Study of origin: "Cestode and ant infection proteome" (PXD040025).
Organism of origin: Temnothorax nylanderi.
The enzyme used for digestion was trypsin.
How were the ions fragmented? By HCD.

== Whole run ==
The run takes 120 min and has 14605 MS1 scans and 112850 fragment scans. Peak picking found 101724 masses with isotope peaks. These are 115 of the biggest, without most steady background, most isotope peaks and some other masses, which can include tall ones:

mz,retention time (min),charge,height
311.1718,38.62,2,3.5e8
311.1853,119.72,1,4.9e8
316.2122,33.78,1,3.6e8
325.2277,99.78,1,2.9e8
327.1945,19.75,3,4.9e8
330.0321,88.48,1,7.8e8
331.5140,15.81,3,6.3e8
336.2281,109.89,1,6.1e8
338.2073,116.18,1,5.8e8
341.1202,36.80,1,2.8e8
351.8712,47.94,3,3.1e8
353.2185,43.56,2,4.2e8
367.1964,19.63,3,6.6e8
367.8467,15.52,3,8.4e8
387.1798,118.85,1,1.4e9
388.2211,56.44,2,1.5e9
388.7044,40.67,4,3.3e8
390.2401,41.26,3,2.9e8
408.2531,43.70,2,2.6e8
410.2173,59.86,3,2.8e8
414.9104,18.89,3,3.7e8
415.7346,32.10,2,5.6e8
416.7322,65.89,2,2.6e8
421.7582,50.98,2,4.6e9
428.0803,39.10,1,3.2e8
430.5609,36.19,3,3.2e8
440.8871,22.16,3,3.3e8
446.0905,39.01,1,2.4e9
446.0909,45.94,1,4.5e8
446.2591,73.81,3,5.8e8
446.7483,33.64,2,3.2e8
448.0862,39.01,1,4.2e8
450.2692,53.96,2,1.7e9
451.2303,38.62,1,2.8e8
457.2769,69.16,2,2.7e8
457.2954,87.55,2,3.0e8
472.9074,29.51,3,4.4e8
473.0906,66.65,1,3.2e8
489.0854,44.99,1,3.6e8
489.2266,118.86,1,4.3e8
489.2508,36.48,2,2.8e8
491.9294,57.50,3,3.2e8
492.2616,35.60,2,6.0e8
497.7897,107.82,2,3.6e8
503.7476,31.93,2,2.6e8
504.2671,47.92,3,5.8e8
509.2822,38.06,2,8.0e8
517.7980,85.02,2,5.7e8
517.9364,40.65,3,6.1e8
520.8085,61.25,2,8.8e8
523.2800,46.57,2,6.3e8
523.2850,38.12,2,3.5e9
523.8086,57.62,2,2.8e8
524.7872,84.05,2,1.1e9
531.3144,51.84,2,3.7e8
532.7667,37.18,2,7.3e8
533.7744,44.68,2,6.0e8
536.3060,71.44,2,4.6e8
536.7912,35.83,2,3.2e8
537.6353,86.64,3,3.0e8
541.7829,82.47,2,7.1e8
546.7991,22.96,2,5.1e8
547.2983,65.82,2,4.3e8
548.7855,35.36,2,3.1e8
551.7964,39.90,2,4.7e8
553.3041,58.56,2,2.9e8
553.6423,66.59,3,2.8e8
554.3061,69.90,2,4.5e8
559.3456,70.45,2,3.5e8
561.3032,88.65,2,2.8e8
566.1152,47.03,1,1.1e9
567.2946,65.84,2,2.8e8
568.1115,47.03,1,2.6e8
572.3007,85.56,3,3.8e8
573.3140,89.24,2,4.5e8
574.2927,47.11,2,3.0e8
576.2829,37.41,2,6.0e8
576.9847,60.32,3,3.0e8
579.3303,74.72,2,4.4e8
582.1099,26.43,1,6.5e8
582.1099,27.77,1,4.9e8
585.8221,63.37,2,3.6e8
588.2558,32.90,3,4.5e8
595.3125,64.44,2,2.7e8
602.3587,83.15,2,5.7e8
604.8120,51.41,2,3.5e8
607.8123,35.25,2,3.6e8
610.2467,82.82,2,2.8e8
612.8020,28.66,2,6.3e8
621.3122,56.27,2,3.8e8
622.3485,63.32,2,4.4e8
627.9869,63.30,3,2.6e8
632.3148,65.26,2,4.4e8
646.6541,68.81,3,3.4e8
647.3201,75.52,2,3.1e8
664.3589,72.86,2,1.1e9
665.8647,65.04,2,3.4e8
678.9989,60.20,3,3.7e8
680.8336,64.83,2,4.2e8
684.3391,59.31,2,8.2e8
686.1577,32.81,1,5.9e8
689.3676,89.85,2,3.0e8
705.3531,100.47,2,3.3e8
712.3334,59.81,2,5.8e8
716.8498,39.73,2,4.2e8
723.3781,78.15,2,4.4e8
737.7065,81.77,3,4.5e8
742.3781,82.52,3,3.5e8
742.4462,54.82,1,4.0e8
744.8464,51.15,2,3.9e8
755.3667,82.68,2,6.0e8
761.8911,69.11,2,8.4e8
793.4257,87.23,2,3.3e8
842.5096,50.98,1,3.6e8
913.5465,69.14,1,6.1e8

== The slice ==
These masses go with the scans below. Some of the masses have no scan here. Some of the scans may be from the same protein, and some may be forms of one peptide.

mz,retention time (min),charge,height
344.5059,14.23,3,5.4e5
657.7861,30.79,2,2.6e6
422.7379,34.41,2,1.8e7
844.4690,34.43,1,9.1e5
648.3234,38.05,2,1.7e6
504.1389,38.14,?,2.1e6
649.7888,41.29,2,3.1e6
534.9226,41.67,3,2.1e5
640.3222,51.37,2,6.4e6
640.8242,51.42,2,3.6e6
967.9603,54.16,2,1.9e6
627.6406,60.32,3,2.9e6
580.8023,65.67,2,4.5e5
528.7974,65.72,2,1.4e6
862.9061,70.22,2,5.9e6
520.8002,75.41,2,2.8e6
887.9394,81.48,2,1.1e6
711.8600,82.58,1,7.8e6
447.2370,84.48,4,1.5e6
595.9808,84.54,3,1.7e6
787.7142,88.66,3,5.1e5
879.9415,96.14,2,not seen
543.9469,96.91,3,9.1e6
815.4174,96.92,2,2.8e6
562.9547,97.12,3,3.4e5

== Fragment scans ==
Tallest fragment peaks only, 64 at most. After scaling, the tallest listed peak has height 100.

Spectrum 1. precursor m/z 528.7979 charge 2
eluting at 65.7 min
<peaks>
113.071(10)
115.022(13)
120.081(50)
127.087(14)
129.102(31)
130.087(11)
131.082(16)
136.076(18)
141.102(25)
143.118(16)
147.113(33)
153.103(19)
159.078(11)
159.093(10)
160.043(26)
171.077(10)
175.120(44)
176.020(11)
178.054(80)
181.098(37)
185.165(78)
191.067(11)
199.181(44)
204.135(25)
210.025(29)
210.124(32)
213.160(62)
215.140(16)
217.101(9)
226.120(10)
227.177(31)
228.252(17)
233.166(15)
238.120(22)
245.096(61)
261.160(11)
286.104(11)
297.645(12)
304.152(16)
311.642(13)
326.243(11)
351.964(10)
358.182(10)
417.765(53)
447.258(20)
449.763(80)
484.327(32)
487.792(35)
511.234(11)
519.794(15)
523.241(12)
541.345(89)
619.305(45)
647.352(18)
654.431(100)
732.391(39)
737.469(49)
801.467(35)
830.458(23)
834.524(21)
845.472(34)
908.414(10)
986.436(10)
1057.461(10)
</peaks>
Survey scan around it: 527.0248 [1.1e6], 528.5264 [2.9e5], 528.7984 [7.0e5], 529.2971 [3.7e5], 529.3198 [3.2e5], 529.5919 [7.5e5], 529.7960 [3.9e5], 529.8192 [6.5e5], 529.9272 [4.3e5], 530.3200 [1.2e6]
Interpreted peaks: {"654.431": "y6", "541.345": "y5", "449.763": "y8^2", "417.765": "y8-CH4SO^2", "737.469": "y7-CH4SO", "175.120": "y1", "801.467": "y7", "484.327": "y4", "238.120": "b3-H2O", "834.524": "y8-CH4SO", "131.082": "a2", "519.794": "p-H2O^2", "159.078": "b2", "358.182": "internal PM(ox)I"}
Peptide matches:
* GTPM(ox)IGPLVR [confident, 99%]
Source protein: Fatty acid synthase (LOC112456262, A0A6J1PYK4, Temnothorax curvispinosus)
Looks chimeric with: VIILGDSGVGK, 2+, precursor 529.32. Ions: y1 147.113, y2 204.135, b2 213.160, b3 326.243, y5 447.258, y7 619.305, y8 732.391, y9 845.472

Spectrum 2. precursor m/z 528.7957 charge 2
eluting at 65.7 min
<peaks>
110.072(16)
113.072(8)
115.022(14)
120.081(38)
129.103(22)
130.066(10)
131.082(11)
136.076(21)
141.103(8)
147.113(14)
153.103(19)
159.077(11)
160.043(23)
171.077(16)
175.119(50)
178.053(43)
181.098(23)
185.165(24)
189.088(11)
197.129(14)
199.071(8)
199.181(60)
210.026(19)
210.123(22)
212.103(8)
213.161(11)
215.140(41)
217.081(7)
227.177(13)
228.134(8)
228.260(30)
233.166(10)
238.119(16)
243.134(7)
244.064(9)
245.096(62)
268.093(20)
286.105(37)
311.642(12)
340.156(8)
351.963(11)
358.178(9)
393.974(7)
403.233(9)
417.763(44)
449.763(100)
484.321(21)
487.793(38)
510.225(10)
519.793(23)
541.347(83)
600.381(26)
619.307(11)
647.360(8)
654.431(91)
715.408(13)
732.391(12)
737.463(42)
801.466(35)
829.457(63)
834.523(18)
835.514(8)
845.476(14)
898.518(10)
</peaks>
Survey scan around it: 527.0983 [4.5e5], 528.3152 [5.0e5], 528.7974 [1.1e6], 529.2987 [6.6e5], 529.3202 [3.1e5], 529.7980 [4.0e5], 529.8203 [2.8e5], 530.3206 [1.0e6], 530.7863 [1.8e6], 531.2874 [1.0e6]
The same precursor as scan 1 and at about the same time. Recurring here: scan 1's b2, y1, y4, y5, y6, y7 and y8^2.
Interpreted peaks: {"449.763": "y8^2", "654.431": "y6", "541.347": "y5", "175.119": "y1", "417.763": "y8-CH4SO^2", "737.463": "y7-CH4SO", "801.466": "y7", "519.793": "p-H2O^2", "484.321": "y4", "834.523": "y8-CH4SO", "238.119": "b3-H2O", "159.077": "b2", "131.082": "a2", "898.518": "y8", "358.178": "internal PM(ox)I", "228.134": "a3"}
Peptide matches:
* GTPM(ox)IGPLVR [confident, 99%]
Source protein: Fatty acid synthase (LOC112456262, A0A6J1PYK4, Temnothorax curvispinosus)

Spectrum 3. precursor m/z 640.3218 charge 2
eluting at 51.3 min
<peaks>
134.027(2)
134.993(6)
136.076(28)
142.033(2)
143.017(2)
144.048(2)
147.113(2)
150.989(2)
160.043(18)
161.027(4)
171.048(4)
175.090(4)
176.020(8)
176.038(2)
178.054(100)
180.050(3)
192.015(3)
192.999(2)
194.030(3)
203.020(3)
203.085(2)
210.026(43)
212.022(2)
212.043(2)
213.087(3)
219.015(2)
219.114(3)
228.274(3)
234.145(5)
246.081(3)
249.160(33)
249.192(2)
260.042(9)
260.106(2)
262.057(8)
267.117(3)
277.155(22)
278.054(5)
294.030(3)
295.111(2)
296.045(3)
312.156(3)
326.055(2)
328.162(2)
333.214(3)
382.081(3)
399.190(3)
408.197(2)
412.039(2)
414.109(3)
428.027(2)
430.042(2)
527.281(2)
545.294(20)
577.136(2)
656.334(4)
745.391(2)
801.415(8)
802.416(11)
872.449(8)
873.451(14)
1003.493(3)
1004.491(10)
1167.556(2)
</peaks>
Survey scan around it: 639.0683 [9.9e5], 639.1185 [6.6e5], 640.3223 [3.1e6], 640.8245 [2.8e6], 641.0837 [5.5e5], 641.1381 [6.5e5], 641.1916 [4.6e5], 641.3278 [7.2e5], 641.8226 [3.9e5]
Interpreted peaks: {"249.160": "a2", "136.076": "imm(Y)", "277.155": "b2", "545.294": "y5", "801.415": "y8", "872.449": "y9", "234.145": "y2", "656.334": "y6-NH3", "1003.493": "y10", "312.156": "internal PDV", "333.214": "y3", "399.190": "internal PDVS", "408.197": "b3", "260.106": "internal MAG", "147.113": "y1", "527.281": "y5-H2O", "328.162": "internal AGAQ"}
Peptide matches:
* LYMAGAQPDVSK [confident, 99%]
Source protein: Fatty acid synthase (LOC112456262, A0A6J1PYK4, Temnothorax curvispinosus)

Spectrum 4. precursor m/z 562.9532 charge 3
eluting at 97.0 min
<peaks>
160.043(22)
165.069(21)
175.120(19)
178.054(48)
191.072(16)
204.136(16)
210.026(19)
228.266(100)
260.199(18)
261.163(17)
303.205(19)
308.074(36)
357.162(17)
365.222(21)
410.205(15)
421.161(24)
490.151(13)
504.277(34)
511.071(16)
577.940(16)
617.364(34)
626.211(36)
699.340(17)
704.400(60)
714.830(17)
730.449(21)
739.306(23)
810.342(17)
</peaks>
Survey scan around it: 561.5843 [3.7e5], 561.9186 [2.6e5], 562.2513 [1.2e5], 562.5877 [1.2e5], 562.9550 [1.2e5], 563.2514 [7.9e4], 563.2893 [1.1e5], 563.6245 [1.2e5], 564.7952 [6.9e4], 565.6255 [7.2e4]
Interpreted peaks: {"626.211": "b5", "617.364": "y6", "504.277": "y5", "739.306": "b6", "730.449": "y7", "303.205": "y3", "810.342": "b7", "204.136": "y2"}
Peptide matches:
* (cam)-DHSDNLAFLLSNVGK [tentative, 55%]
* DH(cam)SDNLAFLLSNVGK [doubtful, 10%]
Localization is not certain.
Source protein: Fatty acid synthase (LOC112456262, A0A6J1PYK4, Temnothorax curvispinosus), if the peptide is right

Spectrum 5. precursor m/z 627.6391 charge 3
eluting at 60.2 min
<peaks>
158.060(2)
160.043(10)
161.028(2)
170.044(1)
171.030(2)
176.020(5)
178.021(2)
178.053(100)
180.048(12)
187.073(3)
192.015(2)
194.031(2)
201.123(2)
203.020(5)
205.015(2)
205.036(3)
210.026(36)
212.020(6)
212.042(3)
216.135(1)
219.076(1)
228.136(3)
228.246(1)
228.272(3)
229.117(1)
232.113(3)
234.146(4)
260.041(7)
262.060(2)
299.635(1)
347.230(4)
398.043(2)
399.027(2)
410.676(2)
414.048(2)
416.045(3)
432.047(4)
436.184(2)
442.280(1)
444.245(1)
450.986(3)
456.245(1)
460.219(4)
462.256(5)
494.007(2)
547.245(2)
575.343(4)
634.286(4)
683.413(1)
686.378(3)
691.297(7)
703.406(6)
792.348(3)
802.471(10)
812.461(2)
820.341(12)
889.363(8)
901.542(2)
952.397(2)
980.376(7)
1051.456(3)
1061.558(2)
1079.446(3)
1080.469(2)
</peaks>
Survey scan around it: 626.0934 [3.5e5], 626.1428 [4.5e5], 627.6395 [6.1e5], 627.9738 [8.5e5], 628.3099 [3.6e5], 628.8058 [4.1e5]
Interpreted peaks: {"820.341": "b8", "802.471": "y7", "691.297": "b7", "980.376": "b9", "703.406": "y6", "462.256": "y4", "634.286": "b6", "234.146": "y2", "575.343": "y5", "347.230": "y3", "460.219": "b4", "686.378": "y6-NH3", "1079.446": "b10", "1051.456": "a10", "792.348": "a8", "901.542": "y8", "547.245": "b5", "410.676": "b8^2", "1061.558": "y9", "216.135": "y2-H2O", "444.245": "y4-H2O", "456.245": "internal VQID"}
Peptide matches:
* RTSDSSGEC(cam)VVQIDLSK [confident, 99%]
Source protein: Fatty acid synthase (LOC112456262, A0A6J1PYK4, Temnothorax curvispinosus)

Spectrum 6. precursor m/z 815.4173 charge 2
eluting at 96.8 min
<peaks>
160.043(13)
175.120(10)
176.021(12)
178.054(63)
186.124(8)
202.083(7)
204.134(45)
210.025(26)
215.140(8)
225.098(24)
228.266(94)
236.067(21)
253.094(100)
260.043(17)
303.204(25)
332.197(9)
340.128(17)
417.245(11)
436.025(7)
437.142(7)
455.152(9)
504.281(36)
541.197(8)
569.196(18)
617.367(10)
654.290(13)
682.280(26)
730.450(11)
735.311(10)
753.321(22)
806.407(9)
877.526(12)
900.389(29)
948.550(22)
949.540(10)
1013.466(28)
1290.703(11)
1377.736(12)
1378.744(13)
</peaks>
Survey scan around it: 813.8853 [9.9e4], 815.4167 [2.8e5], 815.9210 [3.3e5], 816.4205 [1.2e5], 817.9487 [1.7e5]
Interpreted peaks: {"253.094": "b2", "204.134": "y2", "504.281": "y5", "900.389": "b8", "1013.466": "b9", "682.280": "b6", "303.204": "y3", "225.098": "a2", "948.550": "y9", "753.321": "b7", "569.196": "b5", "340.128": "b3", "654.290": "a6", "1378.744": "y13+i", "877.526": "y8", "1377.736": "y13", "417.245": "y4", "730.450": "y7", "1290.703": "y12", "735.311": "b7-H2O", "617.367": "y6", "332.197": "internal LAF", "455.152": "b4", "806.407": "p-H2O^2", "186.124": "y2-H2O", "437.142": "b4-H2O", "202.083": "internal SN"}
Peptide matches:
* DHSDNLAFLLSNVGK [confident, 99%]
Source protein: Fatty acid synthase (LOC112456262, A0A6J1PYK4, Temnothorax curvispinosus)

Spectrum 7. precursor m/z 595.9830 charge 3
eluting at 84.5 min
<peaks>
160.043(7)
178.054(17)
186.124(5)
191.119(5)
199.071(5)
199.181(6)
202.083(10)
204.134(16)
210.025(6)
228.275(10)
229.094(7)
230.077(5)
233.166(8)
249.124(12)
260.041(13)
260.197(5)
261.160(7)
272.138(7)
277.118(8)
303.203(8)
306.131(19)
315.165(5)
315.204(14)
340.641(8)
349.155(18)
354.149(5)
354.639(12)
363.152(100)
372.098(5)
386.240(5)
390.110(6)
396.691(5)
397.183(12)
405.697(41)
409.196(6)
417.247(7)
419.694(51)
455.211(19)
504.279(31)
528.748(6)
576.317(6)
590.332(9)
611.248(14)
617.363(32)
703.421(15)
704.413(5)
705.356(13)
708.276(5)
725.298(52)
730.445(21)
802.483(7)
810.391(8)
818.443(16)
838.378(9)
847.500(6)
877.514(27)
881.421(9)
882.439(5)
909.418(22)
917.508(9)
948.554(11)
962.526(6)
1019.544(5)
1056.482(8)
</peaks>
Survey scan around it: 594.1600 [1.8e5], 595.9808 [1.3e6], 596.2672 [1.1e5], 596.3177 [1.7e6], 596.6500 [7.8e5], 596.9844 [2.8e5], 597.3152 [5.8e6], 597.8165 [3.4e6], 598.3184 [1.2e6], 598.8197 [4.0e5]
Compared with scan 6, this peptide measures about 156.11 Da heavier. Recurring here: that scan's y2, y3, y4, y5, y6, y7, y8 and y9. Moved by the same mass: that scan's b2 to 409.196 (b3 here), b4 to 611.248 (b5 here), b5 to 725.298 (b6 here), b6 to 838.378 (b7 here), b7 to 909.418 (b8 here).
Interpreted peaks: {"363.152": "b6^2", "725.298": "b6", "419.694": "b7^2", "617.363": "y6", "504.279": "y5", "877.514": "y8", "909.418": "b8", "730.445": "y7", "455.211": "b8^2", "306.131": "b5^2", "204.134": "y2", "611.248": "b5", "354.639": "b6-NH3^2", "948.554": "y9", "202.083": "internal SN", "838.378": "b7", "881.421": "a8", "233.166": "internal FL-CO", "303.203": "y3", "1056.482": "b9", "810.391": "a7", "261.160": "internal FL", "417.247": "y4", "272.138": "b2", "409.196": "b3", "528.748": "b9^2", "315.165": "internal LSN", "230.077": "internal DN", "354.149": "b6-H2O^2", "708.276": "b6-NH3", "186.124": "y2-H2O"}
Peptide matches:
* RDHSDNLAFLLSNVGK [confident, 99%]
Source protein: Fatty acid synthase (LOC112456262, A0A6J1PYK4, Temnothorax curvispinosus)

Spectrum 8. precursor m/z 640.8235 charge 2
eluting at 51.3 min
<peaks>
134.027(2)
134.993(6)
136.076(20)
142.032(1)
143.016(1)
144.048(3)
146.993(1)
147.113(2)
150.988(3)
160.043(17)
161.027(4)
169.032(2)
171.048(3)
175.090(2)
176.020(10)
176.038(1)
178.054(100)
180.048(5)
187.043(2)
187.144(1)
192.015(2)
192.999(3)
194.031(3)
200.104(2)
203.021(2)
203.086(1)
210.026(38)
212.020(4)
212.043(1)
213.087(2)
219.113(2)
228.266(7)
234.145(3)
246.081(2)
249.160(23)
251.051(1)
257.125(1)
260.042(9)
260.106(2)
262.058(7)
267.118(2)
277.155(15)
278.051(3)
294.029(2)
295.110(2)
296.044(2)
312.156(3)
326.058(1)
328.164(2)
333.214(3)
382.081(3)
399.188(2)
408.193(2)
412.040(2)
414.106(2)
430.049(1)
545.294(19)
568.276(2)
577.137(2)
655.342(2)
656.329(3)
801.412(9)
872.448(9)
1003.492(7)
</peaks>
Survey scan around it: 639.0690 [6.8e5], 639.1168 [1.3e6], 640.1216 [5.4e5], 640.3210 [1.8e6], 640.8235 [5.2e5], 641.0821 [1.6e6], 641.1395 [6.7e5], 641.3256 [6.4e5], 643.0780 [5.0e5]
Interpreted peaks: {"249.160": "a2", "136.076": "imm(Y)", "545.294": "y5", "277.155": "b2", "801.412": "y8", "872.448": "y9", "1003.492": "y10", "656.329": "y6-NH3", "234.145": "y2", "333.214": "y3", "312.156": "internal PDV", "147.113": "y1", "655.342": "y6-H2O", "328.164": "internal AGAQ", "260.106": "internal MAG", "399.188": "internal PDVS", "200.104": "internal AGA", "408.193": "b3", "257.125": "internal GAQ"}
Peptide matches:
* LYMAGAQPDVSK at M+1 [confident, 99%]
Source protein: Fatty acid synthase (LOC112456262, A0A6J1PYK4, Temnothorax curvispinosus)

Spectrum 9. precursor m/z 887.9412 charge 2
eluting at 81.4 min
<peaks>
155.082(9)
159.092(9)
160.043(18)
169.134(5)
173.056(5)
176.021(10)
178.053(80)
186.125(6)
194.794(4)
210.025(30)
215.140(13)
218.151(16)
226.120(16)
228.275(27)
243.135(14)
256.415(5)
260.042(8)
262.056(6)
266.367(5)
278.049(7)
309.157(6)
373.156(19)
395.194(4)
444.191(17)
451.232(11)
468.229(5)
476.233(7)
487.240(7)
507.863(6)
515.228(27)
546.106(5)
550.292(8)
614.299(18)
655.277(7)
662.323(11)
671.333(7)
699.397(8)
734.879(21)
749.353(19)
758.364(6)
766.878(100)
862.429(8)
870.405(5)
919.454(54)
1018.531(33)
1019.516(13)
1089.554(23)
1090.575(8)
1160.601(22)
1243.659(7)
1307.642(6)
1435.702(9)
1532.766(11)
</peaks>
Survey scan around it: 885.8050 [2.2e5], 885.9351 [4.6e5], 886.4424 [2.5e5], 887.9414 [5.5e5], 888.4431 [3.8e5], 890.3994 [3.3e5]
Interpreted peaks: {"766.878": "y15^2", "919.454": "y8", "1018.531": "y9", "515.228": "internal PGAM(ox)AA", "1089.554": "y10", "1160.601": "y11", "734.879": "y15-CH4SO^2", "749.353": "y6", "373.156": "internal PGAM(ox)", "444.191": "internal PGAM(ox)A", "218.151": "y2", "226.120": "internal PGA", "243.135": "b2", "215.140": "a2", "662.323": "y5", "1532.766": "y15", "451.232": "y8-H2O^2", "1435.702": "y14", "155.082": "internal PG", "159.092": "imm(W)", "862.429": "y7", "476.233": "y4", "758.364": "y15-NH3^2", "1307.642": "y12"}
Peptide matches:
* LEPGAM(ox)AAVGLSWEEAK [confident, 99%]
Source protein: Fatty acid synthase (LOC112456262, A0A6J1PYK4, Temnothorax curvispinosus)

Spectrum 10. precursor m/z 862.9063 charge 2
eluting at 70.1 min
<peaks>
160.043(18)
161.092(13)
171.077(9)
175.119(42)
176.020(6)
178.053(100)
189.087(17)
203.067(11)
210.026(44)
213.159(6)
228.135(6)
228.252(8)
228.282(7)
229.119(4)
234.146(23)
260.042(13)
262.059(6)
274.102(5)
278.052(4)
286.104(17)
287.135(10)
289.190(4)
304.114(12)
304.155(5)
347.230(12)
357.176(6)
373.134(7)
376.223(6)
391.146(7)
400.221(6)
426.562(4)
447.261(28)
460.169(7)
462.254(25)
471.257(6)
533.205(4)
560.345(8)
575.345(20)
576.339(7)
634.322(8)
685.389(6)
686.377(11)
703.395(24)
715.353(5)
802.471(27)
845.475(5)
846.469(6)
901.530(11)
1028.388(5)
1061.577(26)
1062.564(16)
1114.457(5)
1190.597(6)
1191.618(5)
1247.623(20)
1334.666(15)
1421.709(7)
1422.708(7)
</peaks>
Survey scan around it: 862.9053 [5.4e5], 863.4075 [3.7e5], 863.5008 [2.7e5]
Against scan 5, the neutral mass is about 156.10 Da lighter. The peaks in common include scan 5's y2, y3, y4, y5, y6, y7, y8 and y9. Moved by the same mass: scan 5's b4 to 304.114 (b3 here), b5 to 391.146 (b4 here).
Interpreted peaks: {"802.471": "y7", "1061.577": "y9", "462.254": "y4", "703.395": "y6", "234.146": "y2", "1247.623": "y11", "575.345": "y5", "286.104": "b3-H2O", "189.087": "b2", "1334.666": "y12", "161.092": "a2", "304.114": "b3", "347.230": "y3", "901.530": "y8", "686.377": "y6-NH3", "203.067": "internal SD", "171.077": "b2-H2O", "1422.708": "y13+i", "460.169": "b5-H2O", "373.134": "b4-H2O", "391.146": "b4", "1421.709": "y13", "685.389": "y6-H2O", "228.135": "internal VQ", "1190.597": "y10", "357.176": "internal QID", "274.102": "internal SGE", "229.119": "internal ID"}
Peptide matches:
* TSDSSGEC(cam)VVQIDLSK [confident, 99%]
Source protein: Fatty acid synthase (LOC112456262, A0A6J1PYK4, Temnothorax curvispinosus)

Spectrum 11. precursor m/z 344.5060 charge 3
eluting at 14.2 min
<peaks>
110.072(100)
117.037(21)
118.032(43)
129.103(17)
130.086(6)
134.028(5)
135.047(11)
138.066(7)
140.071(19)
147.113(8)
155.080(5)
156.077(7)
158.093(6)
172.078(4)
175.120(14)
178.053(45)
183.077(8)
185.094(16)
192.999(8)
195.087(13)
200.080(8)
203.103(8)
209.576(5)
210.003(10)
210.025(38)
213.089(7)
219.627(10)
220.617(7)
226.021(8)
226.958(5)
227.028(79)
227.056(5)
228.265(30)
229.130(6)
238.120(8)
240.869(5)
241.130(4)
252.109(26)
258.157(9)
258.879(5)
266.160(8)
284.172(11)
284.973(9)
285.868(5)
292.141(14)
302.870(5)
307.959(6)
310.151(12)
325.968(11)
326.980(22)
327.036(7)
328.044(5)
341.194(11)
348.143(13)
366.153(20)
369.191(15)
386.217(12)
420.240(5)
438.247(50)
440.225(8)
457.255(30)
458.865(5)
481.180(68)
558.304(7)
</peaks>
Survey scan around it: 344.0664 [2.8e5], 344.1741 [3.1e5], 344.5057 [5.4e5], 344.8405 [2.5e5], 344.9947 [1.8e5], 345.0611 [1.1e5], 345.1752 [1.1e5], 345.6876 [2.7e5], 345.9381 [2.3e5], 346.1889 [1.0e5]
Interpreted peaks: {"110.072": "imm(H)", "481.180": "b4", "438.247": "y4", "252.109": "b2", "366.153": "b3", "129.103": "y1-H2O", "292.141": "internal PGH", "348.143": "b3-H2O", "341.194": "y3", "284.172": "y2", "219.627": "y4^2", "266.160": "y2-H2O", "147.113": "y1", "130.086": "y1-NH3"}
Peptide matches:
* HNNDIPGHK [confident, 99%]
Source protein: Fatty acid synthase (LOC112456262, A0A6J1PYK4, Temnothorax curvispinosus)

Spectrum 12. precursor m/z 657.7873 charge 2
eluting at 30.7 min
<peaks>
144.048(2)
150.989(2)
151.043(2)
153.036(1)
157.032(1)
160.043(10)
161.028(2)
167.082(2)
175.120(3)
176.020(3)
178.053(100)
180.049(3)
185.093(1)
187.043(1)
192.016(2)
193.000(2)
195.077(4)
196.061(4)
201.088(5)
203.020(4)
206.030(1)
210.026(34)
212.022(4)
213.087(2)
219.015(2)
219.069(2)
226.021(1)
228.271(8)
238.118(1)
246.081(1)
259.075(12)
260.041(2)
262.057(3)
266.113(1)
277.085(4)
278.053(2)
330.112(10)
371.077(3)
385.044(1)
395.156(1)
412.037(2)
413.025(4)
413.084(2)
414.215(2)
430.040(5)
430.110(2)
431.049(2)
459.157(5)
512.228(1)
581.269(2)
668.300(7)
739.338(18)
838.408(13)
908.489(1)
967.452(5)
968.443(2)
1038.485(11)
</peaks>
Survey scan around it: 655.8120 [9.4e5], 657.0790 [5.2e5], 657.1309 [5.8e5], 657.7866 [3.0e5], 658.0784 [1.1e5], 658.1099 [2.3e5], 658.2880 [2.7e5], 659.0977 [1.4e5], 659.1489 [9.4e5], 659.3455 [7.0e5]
Interpreted peaks: {"739.338": "y6", "838.408": "y7", "259.075": "b2-H2O", "1038.485": "y9", "330.112": "b3-H2O", "668.300": "y5", "459.157": "b4-H2O", "967.452": "y8", "277.085": "b2", "175.120": "y1", "213.087": "b2-CH4SO", "581.269": "y4"}
Peptide matches:
* EM(ox)AEVASYNER [confident, 99%]
Source protein: Fatty acid synthase (LOC112456262, A0A6J1PYK4, Temnothorax curvispinosus)

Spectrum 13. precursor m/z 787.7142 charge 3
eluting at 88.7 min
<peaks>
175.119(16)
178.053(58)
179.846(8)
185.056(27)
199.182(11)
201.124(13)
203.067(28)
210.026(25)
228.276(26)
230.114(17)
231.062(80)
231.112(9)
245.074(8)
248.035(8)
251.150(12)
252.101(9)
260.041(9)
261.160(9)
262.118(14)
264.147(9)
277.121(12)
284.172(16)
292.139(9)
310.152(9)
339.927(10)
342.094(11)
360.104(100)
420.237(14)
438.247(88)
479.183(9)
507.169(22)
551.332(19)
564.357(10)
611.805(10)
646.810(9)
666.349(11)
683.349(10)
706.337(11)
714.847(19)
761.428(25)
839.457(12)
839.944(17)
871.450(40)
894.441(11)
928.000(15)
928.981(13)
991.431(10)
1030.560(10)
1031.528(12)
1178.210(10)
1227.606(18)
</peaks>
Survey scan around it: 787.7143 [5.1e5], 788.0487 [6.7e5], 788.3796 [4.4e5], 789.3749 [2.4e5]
Interpreted peaks: {"360.104": "b3", "438.247": "y4", "231.062": "b2", "871.450": "y15^2", "203.067": "a2", "507.169": "b4", "551.332": "y5", "714.847": "y12^2", "284.172": "y2", "928.000": "y16^2", "420.237": "y4-H2O", "201.124": "internal LS", "251.150": "internal LH", "277.121": "internal EF", "666.349": "y6", "706.337": "y12-NH3^2", "894.441": "y8", "342.094": "b3-H2O", "261.160": "internal FL", "292.139": "internal PGH"}
Peptide matches:
* DDEFLSLLHIM(ox)HNNDIPGHK [confident, 99%]
Source protein: Fatty acid synthase (LOC112456262, A0A6J1PYK4, Temnothorax curvispinosus)

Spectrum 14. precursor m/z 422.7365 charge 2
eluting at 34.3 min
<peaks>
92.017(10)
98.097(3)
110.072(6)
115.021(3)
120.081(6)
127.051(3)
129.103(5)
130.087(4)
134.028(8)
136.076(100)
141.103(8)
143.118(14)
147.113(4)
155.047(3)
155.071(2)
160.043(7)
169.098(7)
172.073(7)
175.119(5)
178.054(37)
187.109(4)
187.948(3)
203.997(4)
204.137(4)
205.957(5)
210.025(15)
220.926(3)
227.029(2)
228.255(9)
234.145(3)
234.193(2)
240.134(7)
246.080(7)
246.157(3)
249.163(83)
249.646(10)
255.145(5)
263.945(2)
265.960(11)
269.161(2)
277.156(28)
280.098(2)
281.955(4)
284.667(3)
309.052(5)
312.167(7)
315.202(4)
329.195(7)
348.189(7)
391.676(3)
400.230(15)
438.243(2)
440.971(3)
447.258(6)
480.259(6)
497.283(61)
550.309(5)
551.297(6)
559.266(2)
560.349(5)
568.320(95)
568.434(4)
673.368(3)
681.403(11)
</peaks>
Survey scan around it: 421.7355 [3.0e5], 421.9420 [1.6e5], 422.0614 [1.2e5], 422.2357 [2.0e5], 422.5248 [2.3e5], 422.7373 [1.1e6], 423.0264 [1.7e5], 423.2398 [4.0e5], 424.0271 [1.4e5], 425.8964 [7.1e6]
Interpreted peaks: {"136.076": "imm(Y)", "568.320": "y6", "249.163": "a2", "497.283": "y5", "277.156": "b2", "400.230": "y4", "681.403": "y7", "141.103": "internal AP-CO", "329.195": "y3", "240.134": "internal APA", "169.098": "internal AP", "312.167": "y3-NH3", "348.189": "b3", "480.259": "y5-NH3", "551.297": "y6-NH3", "175.119": "y1", "255.145": "y2-NH3", "284.667": "y6^2"}
Peptide matches:
* YIAPAGPR [confident, 99%]
Source protein: Fatty acid synthase (LOC112456262, A0A6J1PYK4, Temnothorax curvispinosus)

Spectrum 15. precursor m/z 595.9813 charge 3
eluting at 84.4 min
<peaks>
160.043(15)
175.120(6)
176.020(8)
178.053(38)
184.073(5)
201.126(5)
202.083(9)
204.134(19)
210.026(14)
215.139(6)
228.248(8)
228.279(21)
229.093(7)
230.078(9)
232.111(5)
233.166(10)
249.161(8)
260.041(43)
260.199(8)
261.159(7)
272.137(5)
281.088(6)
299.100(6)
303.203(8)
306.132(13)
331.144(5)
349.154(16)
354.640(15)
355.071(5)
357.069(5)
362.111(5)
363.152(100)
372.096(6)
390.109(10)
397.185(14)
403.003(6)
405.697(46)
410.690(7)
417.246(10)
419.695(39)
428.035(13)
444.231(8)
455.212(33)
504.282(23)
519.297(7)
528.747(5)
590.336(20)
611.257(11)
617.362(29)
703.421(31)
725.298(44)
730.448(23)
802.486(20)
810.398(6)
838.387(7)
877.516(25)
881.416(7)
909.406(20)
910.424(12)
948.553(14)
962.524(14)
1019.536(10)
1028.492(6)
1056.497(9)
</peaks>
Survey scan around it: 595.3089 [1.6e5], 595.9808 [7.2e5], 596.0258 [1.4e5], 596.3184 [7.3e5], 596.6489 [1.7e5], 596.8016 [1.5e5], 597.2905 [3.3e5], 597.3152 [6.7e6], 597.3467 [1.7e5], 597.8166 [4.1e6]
Same precursor as scan 7 and at about the same time. Recurring here: scan 7's y2, y3, y4, y5, y6, y7, y8 and y9.
Interpreted peaks: {"363.152": "b6^2", "725.298": "b6", "419.695": "b7^2", "455.212": "b8^2", "617.362": "y6", "877.516": "y8", "730.448": "y7", "504.282": "y5", "204.134": "y2", "354.640": "b6-NH3^2", "948.553": "y9", "306.132": "b5^2", "611.257": "b5", "417.246": "y4", "233.166": "internal FL-CO", "202.083": "internal SN", "1056.497": "b9", "230.078": "internal DN", "303.203": "y3", "410.690": "b7-H2O^2", "261.159": "internal FL", "838.387": "b7", "1028.492": "a9", "201.126": "internal LS", "528.747": "b9^2", "184.073": "internal SN-H2O", "272.137": "b2"}
Peptide matches:
* RDHSDNLAFLLSNVGK [confident, 99%]
Source protein: Fatty acid synthase (LOC112456262, A0A6J1PYK4, Temnothorax curvispinosus)

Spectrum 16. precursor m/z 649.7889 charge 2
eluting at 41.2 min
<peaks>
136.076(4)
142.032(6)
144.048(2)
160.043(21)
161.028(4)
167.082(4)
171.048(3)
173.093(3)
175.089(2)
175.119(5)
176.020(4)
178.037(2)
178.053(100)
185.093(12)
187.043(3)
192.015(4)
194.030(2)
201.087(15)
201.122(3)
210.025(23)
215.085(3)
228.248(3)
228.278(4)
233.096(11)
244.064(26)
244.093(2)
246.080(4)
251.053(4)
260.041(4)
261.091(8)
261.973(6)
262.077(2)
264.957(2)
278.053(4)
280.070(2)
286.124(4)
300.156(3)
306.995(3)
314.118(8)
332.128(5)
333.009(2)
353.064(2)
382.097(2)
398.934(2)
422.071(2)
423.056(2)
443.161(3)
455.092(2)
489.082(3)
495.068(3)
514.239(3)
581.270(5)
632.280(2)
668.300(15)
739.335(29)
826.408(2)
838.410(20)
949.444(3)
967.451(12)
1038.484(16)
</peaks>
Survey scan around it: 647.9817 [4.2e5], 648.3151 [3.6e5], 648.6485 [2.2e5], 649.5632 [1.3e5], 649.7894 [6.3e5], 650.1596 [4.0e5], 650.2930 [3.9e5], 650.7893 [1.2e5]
Against scan 12, this peptide measures about 16.00 Da lighter. Shared peaks include that scan's y1, y4, y5, y6, y7, y8 and y9. Shifted by that mass: scan 12's b2 to 261.091.
Interpreted peaks: {"739.335": "y6", "838.410": "y7", "1038.484": "y9", "668.300": "y5", "967.451": "y8", "233.096": "a2", "314.118": "b3-H2O", "261.091": "b2", "332.128": "b3", "175.119": "y1", "581.270": "y4", "136.076": "imm(Y)", "443.161": "b4-H2O", "300.156": "internal AEV", "949.444": "y8-H2O"}
Peptide matches:
* EMAEVASYNER [confident, 99%]
Source protein: Fatty acid synthase (LOC112456262, A0A6J1PYK4, Temnothorax curvispinosus)

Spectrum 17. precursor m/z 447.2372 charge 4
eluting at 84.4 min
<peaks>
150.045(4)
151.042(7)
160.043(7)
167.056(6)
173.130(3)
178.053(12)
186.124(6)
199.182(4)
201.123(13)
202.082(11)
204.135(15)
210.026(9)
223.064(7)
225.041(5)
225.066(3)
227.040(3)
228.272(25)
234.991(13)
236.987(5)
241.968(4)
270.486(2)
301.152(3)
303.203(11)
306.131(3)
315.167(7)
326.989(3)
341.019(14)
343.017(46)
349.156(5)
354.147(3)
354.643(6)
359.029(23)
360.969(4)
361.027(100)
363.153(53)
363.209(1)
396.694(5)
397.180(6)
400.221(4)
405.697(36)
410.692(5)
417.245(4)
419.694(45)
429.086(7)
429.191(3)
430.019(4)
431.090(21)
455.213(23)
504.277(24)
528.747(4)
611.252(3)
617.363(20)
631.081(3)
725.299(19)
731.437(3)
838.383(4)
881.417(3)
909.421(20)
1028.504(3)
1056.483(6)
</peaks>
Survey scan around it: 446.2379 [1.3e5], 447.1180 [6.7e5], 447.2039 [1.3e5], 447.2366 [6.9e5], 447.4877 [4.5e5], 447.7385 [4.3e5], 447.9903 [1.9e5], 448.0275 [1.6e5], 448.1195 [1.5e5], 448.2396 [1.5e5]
Same neutral mass as scan 15, in a different charge state and at about the same time. Shared peaks include scan 15's b8^2, b9, b9^2, y2, y3, y4, y5 and y6.
Interpreted peaks: {"363.153": "b6^2", "419.694": "b7^2", "504.277": "y5", "455.213": "b8^2", "617.363": "y6", "909.421": "b8", "725.299": "b6", "204.135": "y2", "303.203": "y3", "315.167": "internal LSN", "354.643": "b6-NH3^2", "1056.483": "b9", "186.124": "y2-H2O", "410.692": "b7-H2O^2", "528.747": "b9^2", "417.245": "y4", "400.221": "y4-NH3", "838.383": "b7", "354.147": "b6-H2O^2", "306.131": "b5^2", "611.252": "b5", "301.152": "internal SNV"}
Peptide matches:
* RDHSDNLAFLLSNVGK [confident, 99%]
Source protein: Fatty acid synthase (LOC112456262, A0A6J1PYK4, Temnothorax curvispinosus)

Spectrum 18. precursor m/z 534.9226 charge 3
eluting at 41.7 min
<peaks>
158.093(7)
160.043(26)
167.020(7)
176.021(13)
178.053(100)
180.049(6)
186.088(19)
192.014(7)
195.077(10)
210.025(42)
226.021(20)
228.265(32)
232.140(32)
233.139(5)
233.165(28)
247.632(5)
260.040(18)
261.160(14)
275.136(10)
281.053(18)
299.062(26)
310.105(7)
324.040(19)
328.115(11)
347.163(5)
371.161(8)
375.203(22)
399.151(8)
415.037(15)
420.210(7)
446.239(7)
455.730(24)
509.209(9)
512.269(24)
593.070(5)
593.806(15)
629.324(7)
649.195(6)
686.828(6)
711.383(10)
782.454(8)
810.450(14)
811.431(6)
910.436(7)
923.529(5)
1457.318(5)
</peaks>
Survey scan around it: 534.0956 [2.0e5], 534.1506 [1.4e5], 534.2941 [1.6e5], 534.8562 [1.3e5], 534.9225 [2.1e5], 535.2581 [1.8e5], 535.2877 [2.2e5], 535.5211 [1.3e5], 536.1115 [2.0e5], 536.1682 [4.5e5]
Interpreted peaks: {"232.140": "y2", "512.269": "y9^2", "455.730": "y8^2", "593.806": "y10^2", "328.115": "b3-H2O", "399.151": "b4-H2O", "629.324": "y11^2", "910.436": "y8", "420.210": "y7^2", "158.093": "y1-NH3", "686.828": "y12^2", "347.163": "y3"}
Peptide matches:
* ETDAYLAGH(cam)QIDGR [leaning, 70%]
Source protein: Fatty acid synthase (LOC112456262, A0A6J1PYK4, Temnothorax curvispinosus), if the peptide is right

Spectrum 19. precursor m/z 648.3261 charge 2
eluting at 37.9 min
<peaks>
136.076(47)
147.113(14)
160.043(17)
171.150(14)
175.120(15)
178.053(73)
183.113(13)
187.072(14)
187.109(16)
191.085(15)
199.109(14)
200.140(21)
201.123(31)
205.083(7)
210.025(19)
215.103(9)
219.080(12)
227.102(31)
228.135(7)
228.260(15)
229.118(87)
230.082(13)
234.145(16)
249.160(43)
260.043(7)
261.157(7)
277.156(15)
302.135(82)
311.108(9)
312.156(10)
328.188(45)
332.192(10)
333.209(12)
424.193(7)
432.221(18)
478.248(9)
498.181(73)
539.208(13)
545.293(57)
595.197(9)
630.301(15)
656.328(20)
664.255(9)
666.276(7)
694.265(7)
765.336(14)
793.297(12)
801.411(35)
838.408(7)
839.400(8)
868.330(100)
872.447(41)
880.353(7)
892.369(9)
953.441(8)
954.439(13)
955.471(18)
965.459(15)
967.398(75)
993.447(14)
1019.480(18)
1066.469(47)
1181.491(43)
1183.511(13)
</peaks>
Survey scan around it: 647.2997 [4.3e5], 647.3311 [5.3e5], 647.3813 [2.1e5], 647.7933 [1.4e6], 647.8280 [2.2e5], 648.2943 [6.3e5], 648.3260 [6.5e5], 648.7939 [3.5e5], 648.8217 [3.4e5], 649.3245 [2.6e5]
Compared with scan 3, the neutral mass is about 16.01 Da heavier. Recurring here: that scan's b2, y1, y2, y5, y8 and y9. Moved by the same mass: that scan's y10 to 1019.480.
Interpreted peaks: {"302.135": "internal DVS", "545.293": "y5", "136.076": "imm(Y)", "249.160": "a2", "872.447": "y9", "801.411": "y8", "656.328": "y6-NH3", "1019.480": "y10", "234.145": "y2", "277.156": "b2", "147.113": "y1", "312.156": "internal PDV", "424.193": "b3"}
Peptide matches:
* LYM(ox)AGAQPDVSK [fairly confident, 90%]
Source protein: Fatty acid synthase (LOC112456262, A0A6J1PYK4, Temnothorax curvispinosus)

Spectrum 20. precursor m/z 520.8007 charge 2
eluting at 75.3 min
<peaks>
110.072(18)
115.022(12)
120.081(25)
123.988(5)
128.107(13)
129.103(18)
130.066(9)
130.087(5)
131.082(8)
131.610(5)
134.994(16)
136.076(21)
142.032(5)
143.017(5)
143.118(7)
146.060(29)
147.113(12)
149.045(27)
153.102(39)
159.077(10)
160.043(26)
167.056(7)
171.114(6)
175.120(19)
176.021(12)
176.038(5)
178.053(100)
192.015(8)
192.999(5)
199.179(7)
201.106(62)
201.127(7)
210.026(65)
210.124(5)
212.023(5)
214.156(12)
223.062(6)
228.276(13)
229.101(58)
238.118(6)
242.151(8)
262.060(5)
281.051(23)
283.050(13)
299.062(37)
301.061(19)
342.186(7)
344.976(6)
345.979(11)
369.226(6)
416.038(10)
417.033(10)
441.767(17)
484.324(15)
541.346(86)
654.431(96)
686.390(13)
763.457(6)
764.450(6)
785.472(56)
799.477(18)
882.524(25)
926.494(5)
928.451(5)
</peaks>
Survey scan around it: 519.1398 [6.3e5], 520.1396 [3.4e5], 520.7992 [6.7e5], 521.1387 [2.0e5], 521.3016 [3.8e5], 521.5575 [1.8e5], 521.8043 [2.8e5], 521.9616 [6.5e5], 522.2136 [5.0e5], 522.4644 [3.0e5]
Relative to scan 2, this peptide measures about 15.99 Da lighter. Recurring here: scan 2's b2, y1, y4, y5 and y6. Shifted by that mass, divided by the ion's charge: that scan's y7 to 785.472, y8 to 882.524, y8^2 to 441.767.
Interpreted peaks: {"654.431": "y6", "541.346": "y5", "785.472": "y7", "882.524": "y8", "175.120": "y1", "441.767": "y8^2", "484.324": "y4", "159.077": "b2", "131.082": "a2", "342.186": "internal PMI", "238.118": "b3-H2O"}
Peptide matches:
* GTPMIGPLVR [confident, 99%]
Source protein: Fatty acid synthase (LOC112456262, A0A6J1PYK4, Temnothorax curvispinosus)

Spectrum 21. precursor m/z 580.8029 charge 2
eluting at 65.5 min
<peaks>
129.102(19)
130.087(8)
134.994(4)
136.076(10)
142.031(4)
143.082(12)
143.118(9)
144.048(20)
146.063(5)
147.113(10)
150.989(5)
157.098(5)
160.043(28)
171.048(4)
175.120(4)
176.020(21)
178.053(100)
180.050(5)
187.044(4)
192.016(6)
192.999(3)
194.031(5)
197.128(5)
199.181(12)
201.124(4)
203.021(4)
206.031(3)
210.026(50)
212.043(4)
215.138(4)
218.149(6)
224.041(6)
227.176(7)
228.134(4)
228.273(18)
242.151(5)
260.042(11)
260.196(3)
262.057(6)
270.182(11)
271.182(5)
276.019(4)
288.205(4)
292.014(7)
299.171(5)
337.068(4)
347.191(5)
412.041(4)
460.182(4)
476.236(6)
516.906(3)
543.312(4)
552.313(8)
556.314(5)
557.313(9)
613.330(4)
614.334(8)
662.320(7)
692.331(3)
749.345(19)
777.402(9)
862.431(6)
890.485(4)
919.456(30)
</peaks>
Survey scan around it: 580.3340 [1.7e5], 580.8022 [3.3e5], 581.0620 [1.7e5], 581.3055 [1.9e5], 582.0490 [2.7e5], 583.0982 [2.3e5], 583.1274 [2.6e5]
Against scan 9, the neutral mass is about 614.28 Da lighter. Shared peaks include scan 9's y2, y4, y5, y6, y7 and y8.
Interpreted peaks: {"919.456": "y8", "749.345": "y6", "129.102": "y1-H2O", "143.082": "b2", "147.113": "y1", "130.087": "y1-NH3", "662.320": "y5", "476.236": "y4", "862.431": "y7", "218.149": "y2", "242.151": "b3", "347.191": "y3", "299.171": "b4", "201.124": "y2-NH3"}
Peptide matches:
* AAVGLSWEEAK [confident, 99%]
Source protein: Fatty acid synthase (LOC112456262, A0A6J1PYK4, Temnothorax curvispinosus)

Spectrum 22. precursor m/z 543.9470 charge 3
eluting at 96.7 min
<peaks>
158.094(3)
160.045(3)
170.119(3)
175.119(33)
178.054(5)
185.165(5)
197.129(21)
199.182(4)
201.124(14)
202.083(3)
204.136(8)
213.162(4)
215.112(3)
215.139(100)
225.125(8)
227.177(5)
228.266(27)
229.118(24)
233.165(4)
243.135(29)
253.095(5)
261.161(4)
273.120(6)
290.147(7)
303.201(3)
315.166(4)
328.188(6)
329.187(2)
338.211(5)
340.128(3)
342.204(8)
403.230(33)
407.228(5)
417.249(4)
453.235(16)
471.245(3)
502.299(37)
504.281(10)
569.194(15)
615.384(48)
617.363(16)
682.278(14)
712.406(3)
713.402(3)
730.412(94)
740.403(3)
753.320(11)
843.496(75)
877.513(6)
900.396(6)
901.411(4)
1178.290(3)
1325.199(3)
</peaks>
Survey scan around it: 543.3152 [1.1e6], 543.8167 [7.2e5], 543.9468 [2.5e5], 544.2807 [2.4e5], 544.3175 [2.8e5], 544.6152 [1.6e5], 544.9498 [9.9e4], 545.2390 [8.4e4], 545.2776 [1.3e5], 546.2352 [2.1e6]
The same neutral mass as scan 6, at another charge and at about the same time. Shared peaks include scan 6's b7, b8, y2, y3, y4, y5, y6 and y8.
Interpreted peaks: {"617.363": "y6", "569.194": "b5", "682.278": "b6", "753.320": "b7", "504.281": "y5", "204.136": "y2", "877.513": "y8", "900.396": "b8", "253.095": "b2", "417.249": "y4", "303.201": "y3", "340.128": "b3"}
Peptide matches:
* DHSDNLAFLLSNVGK [fairly confident, 90%]
Source protein: Fatty acid synthase (LOC112456262, A0A6J1PYK4, Temnothorax curvispinosus)
Looks chimeric with: EIIDLVLDR, 2+, precursor 543.31. Ions: y1 175.119, b2 243.135, y2 290.147, y3 403.230, b4 471.245, y4 502.299, y5 615.384, y6 730.412, y7 843.496

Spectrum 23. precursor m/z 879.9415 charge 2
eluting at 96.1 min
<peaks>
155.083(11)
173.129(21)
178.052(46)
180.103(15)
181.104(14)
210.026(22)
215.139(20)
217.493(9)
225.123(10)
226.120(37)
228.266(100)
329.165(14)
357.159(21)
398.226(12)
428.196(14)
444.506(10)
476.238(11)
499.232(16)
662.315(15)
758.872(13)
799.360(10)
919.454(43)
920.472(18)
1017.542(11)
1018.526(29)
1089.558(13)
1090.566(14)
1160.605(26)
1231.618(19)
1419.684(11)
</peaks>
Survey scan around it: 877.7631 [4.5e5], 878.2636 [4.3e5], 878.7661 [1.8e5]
Against scan 9, this peptide measures about 16.00 Da lighter. Recurring here: scan 9's y4, y5, y8, y9, y10 and y11. Moved by the same mass, divided by the ion's charge: that scan's y14 to 1419.684, y15^2 to 758.872.
Interpreted peaks: {"919.454": "y8", "226.120": "internal PGA", "1018.526": "y9", "1160.605": "y11", "357.159": "internal PGAM", "215.139": "a2", "499.232": "internal PGAMAA", "662.315": "y5", "1090.566": "y10+i", "428.196": "internal PGAMA", "758.872": "y15^2", "1089.558": "y10", "1419.684": "y14", "476.238": "y4", "225.123": "b2-H2O"}
Peptide matches:
* LEPGAMAAVGLSWEEAK [confident, 99%]
Source protein: Fatty acid synthase (LOC112456262, A0A6J1PYK4, Temnothorax curvispinosus)

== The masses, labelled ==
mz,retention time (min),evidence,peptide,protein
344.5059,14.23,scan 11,HNNDIPGHK,Fatty acid synthase (A0A6J1PYK4)
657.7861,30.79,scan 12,EM(ox)AEVASYNER,Fatty acid synthase (A0A6J1PYK4)
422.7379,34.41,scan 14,YIAPAGPR,Fatty acid synthase (A0A6J1PYK4)
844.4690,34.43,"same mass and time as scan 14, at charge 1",YIAPAGPR,Fatty acid synthase (A0A6J1PYK4)
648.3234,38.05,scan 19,LYM(ox)AGAQPDVSK,Fatty acid synthase (A0A6J1PYK4)
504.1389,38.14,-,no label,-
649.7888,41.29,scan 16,EMAEVASYNER,Fatty acid synthase (A0A6J1PYK4)
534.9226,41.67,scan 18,ETDAYLAGH(cam)QIDGR (uncertain),"Fatty acid synthase (A0A6J1PYK4), if the peptide is right"
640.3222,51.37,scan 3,LYMAGAQPDVSK,Fatty acid synthase (A0A6J1PYK4)
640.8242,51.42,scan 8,LYMAGAQPDVSK at M+1,Fatty acid synthase (A0A6J1PYK4)
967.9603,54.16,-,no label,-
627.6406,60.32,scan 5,RTSDSSGEC(cam)VVQIDLSK,Fatty acid synthase (A0A6J1PYK4)
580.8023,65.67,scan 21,AAVGLSWEEAK,Fatty acid synthase (A0A6J1PYK4)
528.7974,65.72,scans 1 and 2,GTPM(ox)IGPLVR,Fatty acid synthase (A0A6J1PYK4)
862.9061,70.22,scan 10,TSDSSGEC(cam)VVQIDLSK,Fatty acid synthase (A0A6J1PYK4)
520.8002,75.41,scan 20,GTPMIGPLVR,Fatty acid synthase (A0A6J1PYK4)
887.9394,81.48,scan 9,LEPGAM(ox)AAVGLSWEEAK,Fatty acid synthase (A0A6J1PYK4)
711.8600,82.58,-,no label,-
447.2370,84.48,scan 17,RDHSDNLAFLLSNVGK,Fatty acid synthase (A0A6J1PYK4)
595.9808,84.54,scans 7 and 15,RDHSDNLAFLLSNVGK,Fatty acid synthase (A0A6J1PYK4)
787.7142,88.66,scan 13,DDEFLSLLHIM(ox)HNNDIPGHK,Fatty acid synthase (A0A6J1PYK4)
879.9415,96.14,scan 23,LEPGAMAAVGLSWEEAK,Fatty acid synthase (A0A6J1PYK4)
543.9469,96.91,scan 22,DHSDNLAFLLSNVGK,Fatty acid synthase (A0A6J1PYK4)
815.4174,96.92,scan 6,DHSDNLAFLLSNVGK,Fatty acid synthase (A0A6J1PYK4)
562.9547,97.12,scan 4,(cam)-DHSDNLAFLLSNVGK (uncertain),"Fatty acid synthase (A0A6J1PYK4), if the peptide is right"

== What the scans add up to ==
- Scans 1, 2, 3, 5, 6, 7, 8, 9, 10, 11, 12, 13, 14, 15, 16, 17, 19, 20, 21, 22 and 23: 12 peptides of Fatty acid synthase (LOC112456262, A0A6J1PYK4, Temnothorax curvispinosus). These scans cover residues 475-494, 508-518, 644-660, 715-722, 816-843, 855-864 and 878-894 of its 2414 residues. Scans 4 and 18 may belong here too.